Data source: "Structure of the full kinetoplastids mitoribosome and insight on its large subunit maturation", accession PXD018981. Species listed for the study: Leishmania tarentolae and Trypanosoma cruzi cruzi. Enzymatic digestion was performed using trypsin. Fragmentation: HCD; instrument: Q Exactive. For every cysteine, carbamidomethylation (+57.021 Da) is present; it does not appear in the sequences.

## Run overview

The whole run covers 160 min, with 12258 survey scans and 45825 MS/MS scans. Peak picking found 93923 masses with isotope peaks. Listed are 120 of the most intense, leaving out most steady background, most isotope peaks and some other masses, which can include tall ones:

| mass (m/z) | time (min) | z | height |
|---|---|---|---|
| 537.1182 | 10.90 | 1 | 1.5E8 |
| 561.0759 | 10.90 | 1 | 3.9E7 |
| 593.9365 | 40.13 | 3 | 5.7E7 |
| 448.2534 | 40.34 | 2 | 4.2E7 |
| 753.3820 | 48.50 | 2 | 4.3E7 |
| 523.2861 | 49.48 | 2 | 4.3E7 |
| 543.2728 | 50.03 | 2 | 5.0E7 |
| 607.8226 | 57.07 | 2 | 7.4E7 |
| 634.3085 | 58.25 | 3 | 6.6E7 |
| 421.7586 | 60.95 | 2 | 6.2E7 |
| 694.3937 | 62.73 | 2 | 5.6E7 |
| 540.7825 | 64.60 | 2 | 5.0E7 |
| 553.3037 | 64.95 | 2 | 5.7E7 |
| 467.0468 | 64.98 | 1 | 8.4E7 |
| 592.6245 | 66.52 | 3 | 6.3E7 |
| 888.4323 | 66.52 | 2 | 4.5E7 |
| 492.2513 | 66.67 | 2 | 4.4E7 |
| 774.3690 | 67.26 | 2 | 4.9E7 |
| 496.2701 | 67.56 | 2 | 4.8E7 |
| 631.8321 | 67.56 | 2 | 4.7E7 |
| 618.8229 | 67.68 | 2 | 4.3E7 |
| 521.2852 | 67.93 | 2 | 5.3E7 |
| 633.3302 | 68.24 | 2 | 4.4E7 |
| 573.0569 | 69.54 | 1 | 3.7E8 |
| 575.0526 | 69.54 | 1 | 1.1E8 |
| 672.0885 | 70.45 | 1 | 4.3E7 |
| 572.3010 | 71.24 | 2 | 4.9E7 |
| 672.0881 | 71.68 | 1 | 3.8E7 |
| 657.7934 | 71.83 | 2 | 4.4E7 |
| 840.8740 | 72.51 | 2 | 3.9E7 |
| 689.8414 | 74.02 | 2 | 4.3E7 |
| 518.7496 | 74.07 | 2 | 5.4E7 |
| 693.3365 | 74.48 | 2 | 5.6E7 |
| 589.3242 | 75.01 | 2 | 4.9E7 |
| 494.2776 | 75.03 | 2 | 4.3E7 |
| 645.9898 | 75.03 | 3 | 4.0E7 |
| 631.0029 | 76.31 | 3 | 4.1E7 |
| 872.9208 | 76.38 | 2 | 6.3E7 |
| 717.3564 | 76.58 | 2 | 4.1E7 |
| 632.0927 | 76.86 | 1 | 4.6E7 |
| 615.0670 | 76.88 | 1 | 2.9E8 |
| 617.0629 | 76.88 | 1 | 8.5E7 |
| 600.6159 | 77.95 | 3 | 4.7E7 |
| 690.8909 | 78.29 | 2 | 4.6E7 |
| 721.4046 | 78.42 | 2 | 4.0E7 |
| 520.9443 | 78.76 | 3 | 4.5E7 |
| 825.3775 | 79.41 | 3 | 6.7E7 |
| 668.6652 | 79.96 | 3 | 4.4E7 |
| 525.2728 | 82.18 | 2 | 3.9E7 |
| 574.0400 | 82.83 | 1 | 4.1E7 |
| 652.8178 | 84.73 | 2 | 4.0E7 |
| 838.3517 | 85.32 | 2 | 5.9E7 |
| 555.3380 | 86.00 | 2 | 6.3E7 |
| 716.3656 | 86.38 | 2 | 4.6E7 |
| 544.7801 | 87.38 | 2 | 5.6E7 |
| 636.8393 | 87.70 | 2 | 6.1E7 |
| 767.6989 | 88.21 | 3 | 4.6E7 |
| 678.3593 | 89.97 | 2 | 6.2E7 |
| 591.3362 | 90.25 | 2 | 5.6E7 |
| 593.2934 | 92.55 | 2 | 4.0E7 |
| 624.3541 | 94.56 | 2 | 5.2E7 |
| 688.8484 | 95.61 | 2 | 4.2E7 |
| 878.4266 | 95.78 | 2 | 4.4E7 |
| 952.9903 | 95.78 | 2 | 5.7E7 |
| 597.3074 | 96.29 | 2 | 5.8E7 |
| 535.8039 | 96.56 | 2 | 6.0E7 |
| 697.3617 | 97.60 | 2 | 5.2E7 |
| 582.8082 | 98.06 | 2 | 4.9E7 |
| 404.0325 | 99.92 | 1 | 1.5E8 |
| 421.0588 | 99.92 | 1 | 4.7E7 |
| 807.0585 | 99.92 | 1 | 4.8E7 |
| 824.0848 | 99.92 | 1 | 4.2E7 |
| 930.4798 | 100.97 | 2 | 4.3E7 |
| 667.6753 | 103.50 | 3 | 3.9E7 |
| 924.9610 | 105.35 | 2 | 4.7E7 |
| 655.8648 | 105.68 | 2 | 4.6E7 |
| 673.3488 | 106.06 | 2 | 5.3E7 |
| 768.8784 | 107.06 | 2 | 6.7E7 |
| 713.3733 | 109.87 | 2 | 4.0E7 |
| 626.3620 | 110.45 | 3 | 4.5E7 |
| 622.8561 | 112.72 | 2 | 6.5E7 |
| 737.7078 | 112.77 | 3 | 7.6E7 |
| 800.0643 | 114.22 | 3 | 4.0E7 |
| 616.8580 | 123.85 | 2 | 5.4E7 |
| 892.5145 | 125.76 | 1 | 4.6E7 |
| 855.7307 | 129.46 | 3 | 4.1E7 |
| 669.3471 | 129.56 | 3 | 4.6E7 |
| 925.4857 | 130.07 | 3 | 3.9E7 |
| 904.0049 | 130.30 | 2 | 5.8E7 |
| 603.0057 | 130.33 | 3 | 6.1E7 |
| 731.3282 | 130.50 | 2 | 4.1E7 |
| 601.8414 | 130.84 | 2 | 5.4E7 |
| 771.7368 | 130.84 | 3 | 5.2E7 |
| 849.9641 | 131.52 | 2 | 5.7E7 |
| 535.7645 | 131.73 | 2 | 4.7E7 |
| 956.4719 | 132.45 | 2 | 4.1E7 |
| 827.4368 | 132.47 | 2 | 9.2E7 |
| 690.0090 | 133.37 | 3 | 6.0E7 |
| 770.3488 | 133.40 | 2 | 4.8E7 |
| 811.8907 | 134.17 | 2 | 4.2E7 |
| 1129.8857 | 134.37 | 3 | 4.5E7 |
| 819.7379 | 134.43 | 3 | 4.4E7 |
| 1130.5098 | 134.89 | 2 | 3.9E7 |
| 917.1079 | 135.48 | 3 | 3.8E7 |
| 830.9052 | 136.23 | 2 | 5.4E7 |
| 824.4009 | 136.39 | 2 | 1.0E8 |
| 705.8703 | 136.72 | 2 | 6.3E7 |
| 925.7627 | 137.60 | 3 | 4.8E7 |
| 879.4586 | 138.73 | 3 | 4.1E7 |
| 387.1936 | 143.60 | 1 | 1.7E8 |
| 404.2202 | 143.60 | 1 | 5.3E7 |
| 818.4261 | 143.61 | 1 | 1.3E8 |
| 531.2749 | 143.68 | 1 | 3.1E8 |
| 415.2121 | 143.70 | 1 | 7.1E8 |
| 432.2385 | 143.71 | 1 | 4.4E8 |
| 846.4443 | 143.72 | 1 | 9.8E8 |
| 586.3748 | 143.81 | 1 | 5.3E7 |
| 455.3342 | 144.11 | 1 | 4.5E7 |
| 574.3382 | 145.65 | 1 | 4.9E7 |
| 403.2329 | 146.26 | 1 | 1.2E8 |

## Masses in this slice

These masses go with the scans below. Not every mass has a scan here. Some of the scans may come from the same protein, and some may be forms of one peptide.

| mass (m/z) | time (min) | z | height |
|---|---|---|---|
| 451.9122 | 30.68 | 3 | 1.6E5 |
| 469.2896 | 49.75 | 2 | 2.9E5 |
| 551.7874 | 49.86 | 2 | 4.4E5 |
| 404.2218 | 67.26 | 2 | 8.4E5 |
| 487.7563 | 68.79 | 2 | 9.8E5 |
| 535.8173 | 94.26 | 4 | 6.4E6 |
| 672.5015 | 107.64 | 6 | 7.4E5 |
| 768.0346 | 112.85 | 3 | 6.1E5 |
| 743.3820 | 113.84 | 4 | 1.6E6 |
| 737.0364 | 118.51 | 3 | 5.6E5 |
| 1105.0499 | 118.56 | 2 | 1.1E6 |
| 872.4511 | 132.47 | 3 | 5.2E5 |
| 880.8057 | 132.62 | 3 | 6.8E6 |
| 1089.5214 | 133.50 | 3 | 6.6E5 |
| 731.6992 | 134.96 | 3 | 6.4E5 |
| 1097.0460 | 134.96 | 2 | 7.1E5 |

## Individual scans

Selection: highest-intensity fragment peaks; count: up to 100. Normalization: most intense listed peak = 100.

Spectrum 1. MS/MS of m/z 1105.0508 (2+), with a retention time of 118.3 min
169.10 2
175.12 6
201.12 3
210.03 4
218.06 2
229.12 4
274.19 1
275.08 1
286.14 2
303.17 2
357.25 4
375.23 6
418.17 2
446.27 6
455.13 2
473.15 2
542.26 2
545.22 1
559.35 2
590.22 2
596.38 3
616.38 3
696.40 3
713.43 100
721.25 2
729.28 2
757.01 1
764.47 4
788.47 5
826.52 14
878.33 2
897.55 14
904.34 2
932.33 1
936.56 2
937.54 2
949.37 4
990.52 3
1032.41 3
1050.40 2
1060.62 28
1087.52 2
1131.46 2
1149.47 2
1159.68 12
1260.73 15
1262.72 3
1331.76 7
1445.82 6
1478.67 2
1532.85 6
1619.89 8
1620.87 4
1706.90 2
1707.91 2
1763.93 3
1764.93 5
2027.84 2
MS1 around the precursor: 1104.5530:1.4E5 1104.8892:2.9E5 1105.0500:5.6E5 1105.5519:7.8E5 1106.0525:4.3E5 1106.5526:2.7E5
Peak annotations: y1 175.12, a2 201.12, internal GC 218.06, b2 229.12, y2 274.19, internal GCG 275.08, b3 286.14, y3 375.23, y4 446.27, y5 559.35, b6 590.22, y6 616.38, y7-NH3 696.40, y7 713.43, y8 826.52, b9 878.33, y9 897.55, b10-NH3 932.33, b10 949.37, b11-H2O 1032.41, y10 1060.62, y11 1159.68, y12 1260.73, y13 1331.76, y14 1445.82, b15-H2O 1478.67, y15 1532.85, y16 1619.89, y17 1706.90, y17 isotope 1707.91, y18 1763.93, y18 isotope 1764.93
What it could be:
  VEGCGSSSNATVYAIPGLATVR: very high, 99%
Source protein: DUF4139 domain-containing protein (LtaPh_3010400, A0A640KT96)

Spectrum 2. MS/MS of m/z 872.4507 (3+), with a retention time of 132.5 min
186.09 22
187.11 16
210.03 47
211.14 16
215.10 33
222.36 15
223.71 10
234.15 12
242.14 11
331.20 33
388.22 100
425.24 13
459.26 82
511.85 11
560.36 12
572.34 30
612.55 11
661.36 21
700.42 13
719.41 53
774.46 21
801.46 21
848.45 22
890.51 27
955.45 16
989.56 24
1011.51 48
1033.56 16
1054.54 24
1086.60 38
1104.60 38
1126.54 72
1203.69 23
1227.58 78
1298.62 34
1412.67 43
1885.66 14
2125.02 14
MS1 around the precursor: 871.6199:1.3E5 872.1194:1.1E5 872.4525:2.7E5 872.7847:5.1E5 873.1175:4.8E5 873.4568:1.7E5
Peak annotations: internal NA 186.09, a2 187.11, internal PL 211.14, b2 215.10, y2 234.15, y3 331.20, y4 388.22, b4 425.24, y5 459.26, y6 572.34, b6 661.36, y7 719.41, b7 774.46, y8 848.45, y9 1011.51, b10 1033.56, b11-H2O 1086.60, b11 1104.60, y10 1126.54, b12 1203.69, y11 1227.58, y12 1298.62, y13 1412.67
What it could be:
  VDPLVHLSATAVNATDYEFIAGPSK: very high, 99%
Source protein: DUF4139 domain-containing protein (LtaPh_3010400, A0A640KT96)

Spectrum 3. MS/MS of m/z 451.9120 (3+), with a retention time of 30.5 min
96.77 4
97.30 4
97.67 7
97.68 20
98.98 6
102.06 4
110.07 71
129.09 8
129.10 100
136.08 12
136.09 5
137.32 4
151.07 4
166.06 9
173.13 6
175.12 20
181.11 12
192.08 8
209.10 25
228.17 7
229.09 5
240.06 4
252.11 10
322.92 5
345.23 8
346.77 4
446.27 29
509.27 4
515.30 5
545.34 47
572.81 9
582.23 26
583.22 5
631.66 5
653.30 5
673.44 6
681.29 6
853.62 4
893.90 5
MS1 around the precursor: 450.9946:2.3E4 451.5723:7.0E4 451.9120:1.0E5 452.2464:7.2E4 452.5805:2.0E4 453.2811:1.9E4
Peak annotations: imm(H) 110.07, y1 175.12, internal VK 228.17, internal NN 229.09, b2 252.11, y3 345.23, y4 446.27, y5 545.34, b5 582.23, a6 653.30, y6 673.44, b6 681.29
What it could be:
  HNNTDVKVTVAR: very high, 99%
Source protein: DUF4139 domain-containing protein (LtaPh_3010400, A0A640KT96)

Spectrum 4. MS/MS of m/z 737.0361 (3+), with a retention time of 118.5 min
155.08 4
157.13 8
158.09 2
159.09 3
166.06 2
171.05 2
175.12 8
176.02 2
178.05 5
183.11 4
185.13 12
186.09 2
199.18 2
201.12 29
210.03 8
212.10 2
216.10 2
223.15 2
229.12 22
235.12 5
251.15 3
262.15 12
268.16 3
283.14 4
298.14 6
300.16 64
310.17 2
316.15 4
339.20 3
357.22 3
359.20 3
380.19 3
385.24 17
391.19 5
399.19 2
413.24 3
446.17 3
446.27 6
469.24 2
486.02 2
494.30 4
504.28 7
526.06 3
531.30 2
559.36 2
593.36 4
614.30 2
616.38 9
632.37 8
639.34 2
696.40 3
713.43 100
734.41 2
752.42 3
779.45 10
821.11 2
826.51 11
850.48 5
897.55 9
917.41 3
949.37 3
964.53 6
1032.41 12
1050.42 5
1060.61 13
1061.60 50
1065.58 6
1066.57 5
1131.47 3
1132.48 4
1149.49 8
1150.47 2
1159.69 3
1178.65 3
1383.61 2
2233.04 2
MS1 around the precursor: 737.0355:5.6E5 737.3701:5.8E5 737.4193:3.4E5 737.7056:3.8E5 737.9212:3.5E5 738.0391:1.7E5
Same neutral mass as scan 1, at another charge and at about the same time. Shared peaks include scan 1's y4, y5, y6, y7, y8, y9, y10 and y11.
Peak annotations: internal PG 155.08, y1-NH3 158.09, y1 175.12, internal NA 186.09, a2 201.12, b2 229.12, internal IPG 268.16, y7++ 357.22, internal LATV 385.24, b4 446.17, y4 446.27, y5 559.36, y6 616.38, y7-NH3 696.40, y7 713.43, y8 826.51, y9 897.55, b10 949.37, b11-H2O 1032.41, b11 1050.42, y10 1060.61, b12-H2O 1131.47, b12-NH3 1132.48, b12 1149.49, y11 1159.69, b14 1383.61
What it could be:
  VEGCGSSSNATVYAIPGLATVR: very high, 99%
Source protein: DUF4139 domain-containing protein (LtaPh_3010400, A0A640KT96)
Likely also present: LADIPNASVVALYK/2 at m/z 737.42, with b2 185.13, b3 300.16, y2 310.17, b4 413.24, y4 494.30, y5 593.36, y10 1061.60

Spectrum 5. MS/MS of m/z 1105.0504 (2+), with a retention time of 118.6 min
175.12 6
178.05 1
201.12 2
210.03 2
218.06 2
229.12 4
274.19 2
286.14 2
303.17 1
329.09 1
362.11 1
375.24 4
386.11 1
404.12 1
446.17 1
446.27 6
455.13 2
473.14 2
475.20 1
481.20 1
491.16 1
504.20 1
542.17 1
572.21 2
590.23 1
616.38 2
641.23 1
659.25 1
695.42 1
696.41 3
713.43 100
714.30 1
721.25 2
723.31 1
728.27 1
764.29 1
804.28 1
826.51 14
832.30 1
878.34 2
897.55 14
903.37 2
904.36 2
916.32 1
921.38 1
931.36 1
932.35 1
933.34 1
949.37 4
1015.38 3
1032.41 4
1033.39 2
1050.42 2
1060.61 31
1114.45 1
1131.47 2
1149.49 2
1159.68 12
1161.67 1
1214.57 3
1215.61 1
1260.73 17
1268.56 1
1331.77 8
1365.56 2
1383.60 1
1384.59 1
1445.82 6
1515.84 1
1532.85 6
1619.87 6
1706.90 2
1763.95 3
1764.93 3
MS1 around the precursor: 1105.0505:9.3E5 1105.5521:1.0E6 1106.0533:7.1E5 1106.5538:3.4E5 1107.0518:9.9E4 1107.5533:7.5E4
The same neutral mass as scan 4, in a different charge state and at about the same time. The peaks in common include that scan's y1, y4, y6, y7, y8, y9, y10 and y11.
Peak annotations: y1 175.12, a2 201.12, internal GC 218.06, b2 229.12, y2 274.19, b3 286.14, internal GCGS 362.11, y3 375.24, internal EGCG 404.12, b4 446.17, y4 446.27, b6-H2O 572.21, b6 590.23, y6 616.38, b7-H2O 659.25, y7-H2O 695.42, y7-NH3 696.41, y7 713.43, b8 764.29, y8 826.51, b9 878.34, y9 897.55, a10 921.38, b10-H2O 931.36, b10-NH3 932.35, b10 949.37, b11-H2O 1032.41, b11-NH3 1033.39, b11 1050.42, y10 1060.61, b12-H2O 1131.47, b12 1149.49, y11 1159.68, y12 1260.73, y13 1331.77, b14-H2O 1365.56, b14 1383.60, y14 1445.82, y15 1532.85, y16 1619.87, y17 1706.90
What it could be:
  VEGCGSSSNATVYAIPGLATVR: very high, 99%
Source protein: DUF4139 domain-containing protein (LtaPh_3010400, A0A640KT96)

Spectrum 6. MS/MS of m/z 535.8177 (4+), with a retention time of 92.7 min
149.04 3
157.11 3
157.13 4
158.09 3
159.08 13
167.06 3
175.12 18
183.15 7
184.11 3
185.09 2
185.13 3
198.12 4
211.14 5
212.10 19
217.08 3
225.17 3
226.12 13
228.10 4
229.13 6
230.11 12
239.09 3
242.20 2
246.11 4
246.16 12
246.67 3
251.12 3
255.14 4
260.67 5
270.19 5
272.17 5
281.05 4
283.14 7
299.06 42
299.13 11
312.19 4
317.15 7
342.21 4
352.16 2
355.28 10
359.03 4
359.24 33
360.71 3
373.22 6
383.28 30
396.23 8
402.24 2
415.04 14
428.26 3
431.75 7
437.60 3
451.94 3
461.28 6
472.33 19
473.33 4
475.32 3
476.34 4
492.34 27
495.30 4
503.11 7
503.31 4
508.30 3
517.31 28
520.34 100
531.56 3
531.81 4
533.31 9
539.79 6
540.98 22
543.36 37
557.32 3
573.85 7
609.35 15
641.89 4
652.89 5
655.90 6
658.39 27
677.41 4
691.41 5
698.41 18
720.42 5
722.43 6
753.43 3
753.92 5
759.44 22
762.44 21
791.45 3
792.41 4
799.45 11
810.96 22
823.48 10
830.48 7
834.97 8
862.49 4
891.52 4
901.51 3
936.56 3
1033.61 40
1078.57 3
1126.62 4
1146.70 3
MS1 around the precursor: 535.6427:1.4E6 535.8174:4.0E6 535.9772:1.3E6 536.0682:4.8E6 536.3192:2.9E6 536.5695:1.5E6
Peak annotations: none
What it could be: no peptide assigned

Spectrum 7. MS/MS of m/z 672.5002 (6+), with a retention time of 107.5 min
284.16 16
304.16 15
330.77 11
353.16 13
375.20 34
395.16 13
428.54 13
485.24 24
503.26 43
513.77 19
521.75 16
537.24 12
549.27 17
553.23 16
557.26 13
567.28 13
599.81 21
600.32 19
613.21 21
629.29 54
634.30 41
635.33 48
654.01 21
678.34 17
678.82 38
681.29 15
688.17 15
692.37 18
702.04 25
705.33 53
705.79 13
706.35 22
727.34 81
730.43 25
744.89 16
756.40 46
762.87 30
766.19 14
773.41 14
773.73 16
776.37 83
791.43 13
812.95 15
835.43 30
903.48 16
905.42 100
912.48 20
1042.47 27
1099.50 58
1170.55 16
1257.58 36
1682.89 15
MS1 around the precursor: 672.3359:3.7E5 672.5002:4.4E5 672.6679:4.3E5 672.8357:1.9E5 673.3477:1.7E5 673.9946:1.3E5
Peak annotations: none
What it could be: unassigned

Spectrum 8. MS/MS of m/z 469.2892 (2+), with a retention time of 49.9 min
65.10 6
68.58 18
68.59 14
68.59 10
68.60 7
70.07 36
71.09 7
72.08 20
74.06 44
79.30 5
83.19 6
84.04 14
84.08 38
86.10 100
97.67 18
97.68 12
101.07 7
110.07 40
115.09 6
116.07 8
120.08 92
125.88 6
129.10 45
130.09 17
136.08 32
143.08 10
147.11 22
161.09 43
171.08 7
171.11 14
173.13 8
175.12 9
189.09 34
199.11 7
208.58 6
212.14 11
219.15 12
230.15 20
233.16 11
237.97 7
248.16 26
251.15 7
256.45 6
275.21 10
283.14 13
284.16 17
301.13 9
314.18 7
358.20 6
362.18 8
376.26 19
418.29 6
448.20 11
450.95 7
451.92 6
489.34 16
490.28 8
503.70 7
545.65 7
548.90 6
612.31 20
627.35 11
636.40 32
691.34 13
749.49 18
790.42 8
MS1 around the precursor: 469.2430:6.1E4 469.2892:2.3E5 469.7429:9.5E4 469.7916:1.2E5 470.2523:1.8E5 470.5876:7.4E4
Peak annotations: a1 74.06, imm(K-NH3) 84.08, imm(L/I) 86.10, imm(F) 120.08, y1-H2O 129.10, y1-NH3 130.09, y1 147.11, a2 161.09, b2-H2O 171.08, b2 189.09, internal TK-H2O 212.14, internal TK 230.15, y2 275.21, b3-H2O 284.16, y3 376.26, y4 489.34, y5 636.40, y6 749.49
What it could be:
  TSLFLTKK: very high, 99%
Source protein: DUF4139 domain-containing protein (LtaPh_3010400, A0A640KT96)

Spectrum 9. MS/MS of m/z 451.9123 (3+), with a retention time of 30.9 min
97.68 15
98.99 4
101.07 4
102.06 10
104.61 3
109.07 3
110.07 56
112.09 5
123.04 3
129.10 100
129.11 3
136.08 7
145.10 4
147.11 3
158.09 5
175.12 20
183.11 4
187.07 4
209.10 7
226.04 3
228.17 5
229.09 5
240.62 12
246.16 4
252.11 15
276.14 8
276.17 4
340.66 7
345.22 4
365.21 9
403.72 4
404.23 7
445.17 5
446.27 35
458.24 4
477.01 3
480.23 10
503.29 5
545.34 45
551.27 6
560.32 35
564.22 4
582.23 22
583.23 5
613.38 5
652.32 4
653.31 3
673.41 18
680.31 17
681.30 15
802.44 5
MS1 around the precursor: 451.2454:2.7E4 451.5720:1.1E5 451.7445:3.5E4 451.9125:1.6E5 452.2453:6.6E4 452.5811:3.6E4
Same precursor as scan 3 and at about the same time. The peaks in common include scan 3's b2, b5, b6, y1, y3, y4 and y5.
Peak annotations: imm(H) 110.07, imm(R-NH3) 112.09, imm(R) 129.11, y1-NH3 158.09, y1 175.12, y2 246.16, b2 252.11, y3 345.22, internal NNTD 445.17, y4 446.27, y5 545.34, b5-H2O 564.22, b5 582.23, a6 653.31, b6 681.30
What it could be:
  HNNTDVKVTVAR: very high, 99%
Source protein: DUF4139 domain-containing protein (LtaPh_3010400, A0A640KT96)
Likely also present: RAHDAELGVQTR/3 at m/z 451.57, with y2 276.17, b3 365.21, y3 404.23, b4 480.23, y4 503.29, b5 551.27, y5 560.32, b6 680.31, y7 802.44

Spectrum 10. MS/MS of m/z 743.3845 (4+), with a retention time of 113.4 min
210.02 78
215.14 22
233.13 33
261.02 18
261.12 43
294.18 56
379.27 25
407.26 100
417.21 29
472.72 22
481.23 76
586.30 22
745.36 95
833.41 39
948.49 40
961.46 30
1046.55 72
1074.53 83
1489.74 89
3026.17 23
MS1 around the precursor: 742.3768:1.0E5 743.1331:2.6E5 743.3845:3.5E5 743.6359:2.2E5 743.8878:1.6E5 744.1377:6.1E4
Peak annotations: internal PPV 294.18, internal LPPV 407.26, b8++ 417.21, b9-NH3++ 472.72, b9++ 481.23, b11++ 586.30, y13++ 745.36, b8 833.41, y17++ 948.49, b9 961.46, a10 1046.55, b10 1074.53, y13 1489.74
What it could be:
  EGRPHGAQQLPPVIPPSSMEEAMKNLR via the M+1 peak: very low, 35%
Source protein: Uncharacterized protein (LtaPh_2719700, A0A640KKQ5), if the peptide is right

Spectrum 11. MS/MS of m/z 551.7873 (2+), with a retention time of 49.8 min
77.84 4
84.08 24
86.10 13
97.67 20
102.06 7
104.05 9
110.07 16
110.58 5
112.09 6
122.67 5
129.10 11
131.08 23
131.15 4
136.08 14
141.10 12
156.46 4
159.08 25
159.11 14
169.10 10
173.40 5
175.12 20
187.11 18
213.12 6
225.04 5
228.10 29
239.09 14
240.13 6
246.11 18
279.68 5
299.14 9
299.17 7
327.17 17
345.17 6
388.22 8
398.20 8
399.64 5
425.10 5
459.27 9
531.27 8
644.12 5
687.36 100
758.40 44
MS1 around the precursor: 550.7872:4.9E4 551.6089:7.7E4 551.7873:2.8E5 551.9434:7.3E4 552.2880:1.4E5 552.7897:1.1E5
Peak annotations: imm(M) 104.05, imm(R-NH3) 112.09, a2 131.08, internal AP-CO 141.10, b2 159.08, internal SV-CO 159.11, internal AP 169.10, y1 175.12, internal SV 187.11, b3-H2O 228.10, b3 246.11, b4-H2O 327.17, b4 345.17, b5-H2O 398.20, y5 459.27, y7 687.36, y8 758.40
What it could be:
  SASVAPMAAAAR: very high, 99%
Source protein: DUF4139 domain-containing protein (LtaPh_3010400, A0A640KT96)

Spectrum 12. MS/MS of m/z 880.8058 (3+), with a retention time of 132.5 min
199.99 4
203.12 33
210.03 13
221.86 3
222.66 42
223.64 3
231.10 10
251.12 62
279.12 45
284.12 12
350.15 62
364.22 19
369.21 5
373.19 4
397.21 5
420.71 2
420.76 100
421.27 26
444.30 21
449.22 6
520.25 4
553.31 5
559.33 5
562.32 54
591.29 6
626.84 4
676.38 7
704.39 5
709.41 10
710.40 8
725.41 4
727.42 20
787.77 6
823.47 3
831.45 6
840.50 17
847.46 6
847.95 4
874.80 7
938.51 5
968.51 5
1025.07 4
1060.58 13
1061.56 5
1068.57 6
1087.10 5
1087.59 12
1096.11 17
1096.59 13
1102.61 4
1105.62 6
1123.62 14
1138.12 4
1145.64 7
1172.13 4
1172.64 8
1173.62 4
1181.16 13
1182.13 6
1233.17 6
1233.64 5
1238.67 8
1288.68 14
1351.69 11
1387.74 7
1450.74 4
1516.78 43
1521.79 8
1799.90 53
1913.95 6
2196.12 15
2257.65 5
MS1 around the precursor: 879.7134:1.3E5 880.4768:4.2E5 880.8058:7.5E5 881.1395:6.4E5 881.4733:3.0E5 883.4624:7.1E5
Peak annotations: none
What it could be: not identified

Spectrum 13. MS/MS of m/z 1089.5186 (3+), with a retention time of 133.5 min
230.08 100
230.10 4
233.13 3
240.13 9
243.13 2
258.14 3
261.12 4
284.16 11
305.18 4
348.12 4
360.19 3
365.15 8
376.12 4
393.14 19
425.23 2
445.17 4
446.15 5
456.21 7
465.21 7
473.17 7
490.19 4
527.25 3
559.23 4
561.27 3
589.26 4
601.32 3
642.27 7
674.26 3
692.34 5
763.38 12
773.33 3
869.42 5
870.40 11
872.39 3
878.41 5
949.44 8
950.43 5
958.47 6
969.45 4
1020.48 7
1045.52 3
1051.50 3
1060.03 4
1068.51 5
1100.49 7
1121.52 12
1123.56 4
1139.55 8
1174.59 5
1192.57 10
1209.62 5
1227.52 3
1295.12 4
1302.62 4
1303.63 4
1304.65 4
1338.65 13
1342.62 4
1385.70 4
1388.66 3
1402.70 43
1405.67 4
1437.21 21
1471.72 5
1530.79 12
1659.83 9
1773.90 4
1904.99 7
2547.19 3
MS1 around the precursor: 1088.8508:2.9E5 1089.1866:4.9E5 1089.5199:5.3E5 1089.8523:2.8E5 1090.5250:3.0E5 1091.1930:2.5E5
Peak annotations: b2 230.08, internal YP-CO 233.13, internal EK-H2O 240.13, internal LE 243.13, internal EK 258.14, internal YP 261.12, internal PVS 284.16, y3 305.18, internal YPV 360.19, a3 365.15, b3-NH3 376.12, b3 393.14, internal PVSGD 456.21, y4 465.21, b4-NH3 473.17, b4 490.19, internal PVSGDA 527.25, y11++ 561.27, b5 589.26, y6 692.34, y7 763.38, y9 949.44, y10 1020.48, y11 1121.52, y12 1192.57, y25++ 1295.12, y26++ 1338.65, y14 1402.70, y15 1530.79, y16 1659.83
What it could be:
  DNYPVSGDADIDVMLEKPIATAADANLCSAK via the M+2 peak: very high, 99%
Source protein: DUF4139 domain-containing protein (LtaPh_3010400, A0A640KT96)

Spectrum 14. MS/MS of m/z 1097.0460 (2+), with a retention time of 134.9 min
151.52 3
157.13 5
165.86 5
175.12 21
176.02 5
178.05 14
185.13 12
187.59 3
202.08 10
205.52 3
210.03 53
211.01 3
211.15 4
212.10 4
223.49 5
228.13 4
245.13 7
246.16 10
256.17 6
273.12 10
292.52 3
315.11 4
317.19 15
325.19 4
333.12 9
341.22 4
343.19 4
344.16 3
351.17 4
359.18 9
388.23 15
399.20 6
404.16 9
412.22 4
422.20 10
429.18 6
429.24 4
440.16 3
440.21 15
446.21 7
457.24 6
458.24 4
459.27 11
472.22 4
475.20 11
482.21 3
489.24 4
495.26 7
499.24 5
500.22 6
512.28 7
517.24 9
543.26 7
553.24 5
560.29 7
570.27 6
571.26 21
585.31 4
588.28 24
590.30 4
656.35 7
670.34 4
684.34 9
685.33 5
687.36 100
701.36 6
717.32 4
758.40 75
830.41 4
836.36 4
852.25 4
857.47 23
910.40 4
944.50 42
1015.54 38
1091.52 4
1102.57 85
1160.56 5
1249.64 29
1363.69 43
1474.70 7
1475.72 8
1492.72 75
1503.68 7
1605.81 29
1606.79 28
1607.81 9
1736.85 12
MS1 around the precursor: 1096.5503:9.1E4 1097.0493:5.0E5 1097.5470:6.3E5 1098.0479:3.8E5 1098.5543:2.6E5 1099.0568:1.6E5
Compared with scan 11, this peptide measures about 1090.52 Da heavier. The peaks in common include that scan's y1, y5, y7 and y8.
Peak annotations: a2 157.13, y1 175.12, b2 185.13, internal SN 202.08, internal MI 245.13, y2 246.16, b3 256.17, internal ASN 273.12, internal SNM-H2O 315.11, y3 317.19, b4-H2O 325.19, internal SNM 333.12, b4 343.19, internal AASN 344.16, internal NMI 359.18, y4 388.23, internal ASNM 404.16, a5 429.24, b5-NH3 440.21, internal SNMI 446.21, b5 457.24, y5 459.27, a6 560.29, b6-H2O 570.27, b6-NH3 571.26, b6 588.28, y7-NH3 670.34, b7-NH3 684.34, y7 687.36, b7 701.36, y8 758.40, b8 830.41, y9 857.47, y10 944.50, y11 1015.54, b10 1091.52, y12 1102.57, y13 1249.64, y14 1363.69, y15-H2O 1474.70, y15-H2O isotope 1475.72, y15 1492.72, y16 1605.81, y17 1736.85
What it could be:
  LAASNMIENFSASVAPMAAAAR: very high, 99%
Source protein: DUF4139 domain-containing protein (LtaPh_3010400, A0A640KT96)

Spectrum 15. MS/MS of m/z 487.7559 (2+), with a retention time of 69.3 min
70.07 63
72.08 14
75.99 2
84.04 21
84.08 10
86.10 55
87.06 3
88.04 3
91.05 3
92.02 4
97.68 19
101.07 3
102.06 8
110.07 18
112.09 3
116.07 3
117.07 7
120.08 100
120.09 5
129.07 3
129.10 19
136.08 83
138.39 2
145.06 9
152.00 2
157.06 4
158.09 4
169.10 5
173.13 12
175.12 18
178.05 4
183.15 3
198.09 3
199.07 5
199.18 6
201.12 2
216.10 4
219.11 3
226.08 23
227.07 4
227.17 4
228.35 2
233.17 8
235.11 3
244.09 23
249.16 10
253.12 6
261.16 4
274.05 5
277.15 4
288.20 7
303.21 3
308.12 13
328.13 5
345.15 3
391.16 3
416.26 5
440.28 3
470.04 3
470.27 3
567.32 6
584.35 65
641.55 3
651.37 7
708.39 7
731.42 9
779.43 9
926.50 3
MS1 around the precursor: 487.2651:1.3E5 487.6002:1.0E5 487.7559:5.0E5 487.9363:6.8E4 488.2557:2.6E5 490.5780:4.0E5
Peak annotations: imm(P) 70.07, imm(E-H2O) 84.04, imm(L/I) 86.10, imm(N) 87.06, imm(Q) 101.07, a1 102.06, imm(R-NH3) 112.09, imm(F) 120.08, y1-NH3 158.09, internal PA 169.10, y1 175.12, a2 216.10, b2-H2O 226.08, b2-NH3 227.07, b2 244.09, y2 288.20, y3 416.26, y4-NH3 470.27, y5-NH3 567.32, y5 584.35, y6 731.42
What it could be:
  ENFPAQLR: very high, 99%
Source protein: DUF4139 domain-containing protein (LtaPh_3010400, A0A640KT96)

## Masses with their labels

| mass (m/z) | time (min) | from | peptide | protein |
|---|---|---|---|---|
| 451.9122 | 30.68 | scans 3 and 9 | HNNTDVKVTVAR | DUF4139 domain-containing protein (A0A640KT96) |
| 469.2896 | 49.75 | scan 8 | TSLFLTKK | DUF4139 domain-containing protein (A0A640KT96) |
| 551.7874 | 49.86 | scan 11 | SASVAPMAAAAR | DUF4139 domain-containing protein (A0A640KT96) |
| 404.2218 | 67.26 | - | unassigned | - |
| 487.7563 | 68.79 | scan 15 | ENFPAQLR | DUF4139 domain-containing protein (A0A640KT96) |
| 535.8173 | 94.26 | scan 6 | unassigned | - |
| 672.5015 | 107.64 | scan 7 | unassigned | - |
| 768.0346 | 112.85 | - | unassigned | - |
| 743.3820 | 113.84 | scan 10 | EGRPHGAQQLPPVIPPSSMEEAMKNLR via the M+1 peak (only a guess) | Uncharacterized protein (A0A640KKQ5), if the peptide is right |
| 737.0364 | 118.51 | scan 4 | VEGCGSSSNATVYAIPGLATVR | DUF4139 domain-containing protein (A0A640KT96) |
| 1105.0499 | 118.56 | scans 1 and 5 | VEGCGSSSNATVYAIPGLATVR | DUF4139 domain-containing protein (A0A640KT96) |
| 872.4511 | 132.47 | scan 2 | VDPLVHLSATAVNATDYEFIAGPSK | DUF4139 domain-containing protein (A0A640KT96) |
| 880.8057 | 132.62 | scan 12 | unassigned | - |
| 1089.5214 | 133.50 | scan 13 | DNYPVSGDADIDVMLEKPIATAADANLCSAK via the M+2 peak | DUF4139 domain-containing protein (A0A640KT96) |
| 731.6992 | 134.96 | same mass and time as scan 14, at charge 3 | LAASNMIENFSASVAPMAAAAR | DUF4139 domain-containing protein (A0A640KT96) |
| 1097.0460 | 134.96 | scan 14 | LAASNMIENFSASVAPMAAAAR | DUF4139 domain-containing protein (A0A640KT96) |

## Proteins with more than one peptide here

- Scans 1, 2, 3, 4, 5, 8, 9, 11, 13, 14 and 15: 8 peptides of DUF4139 domain-containing protein (LtaPh_3010400, A0A640KT96). These scans cover residues 328-391, 398-422, 468-475 and 503-533 of its 578 residues.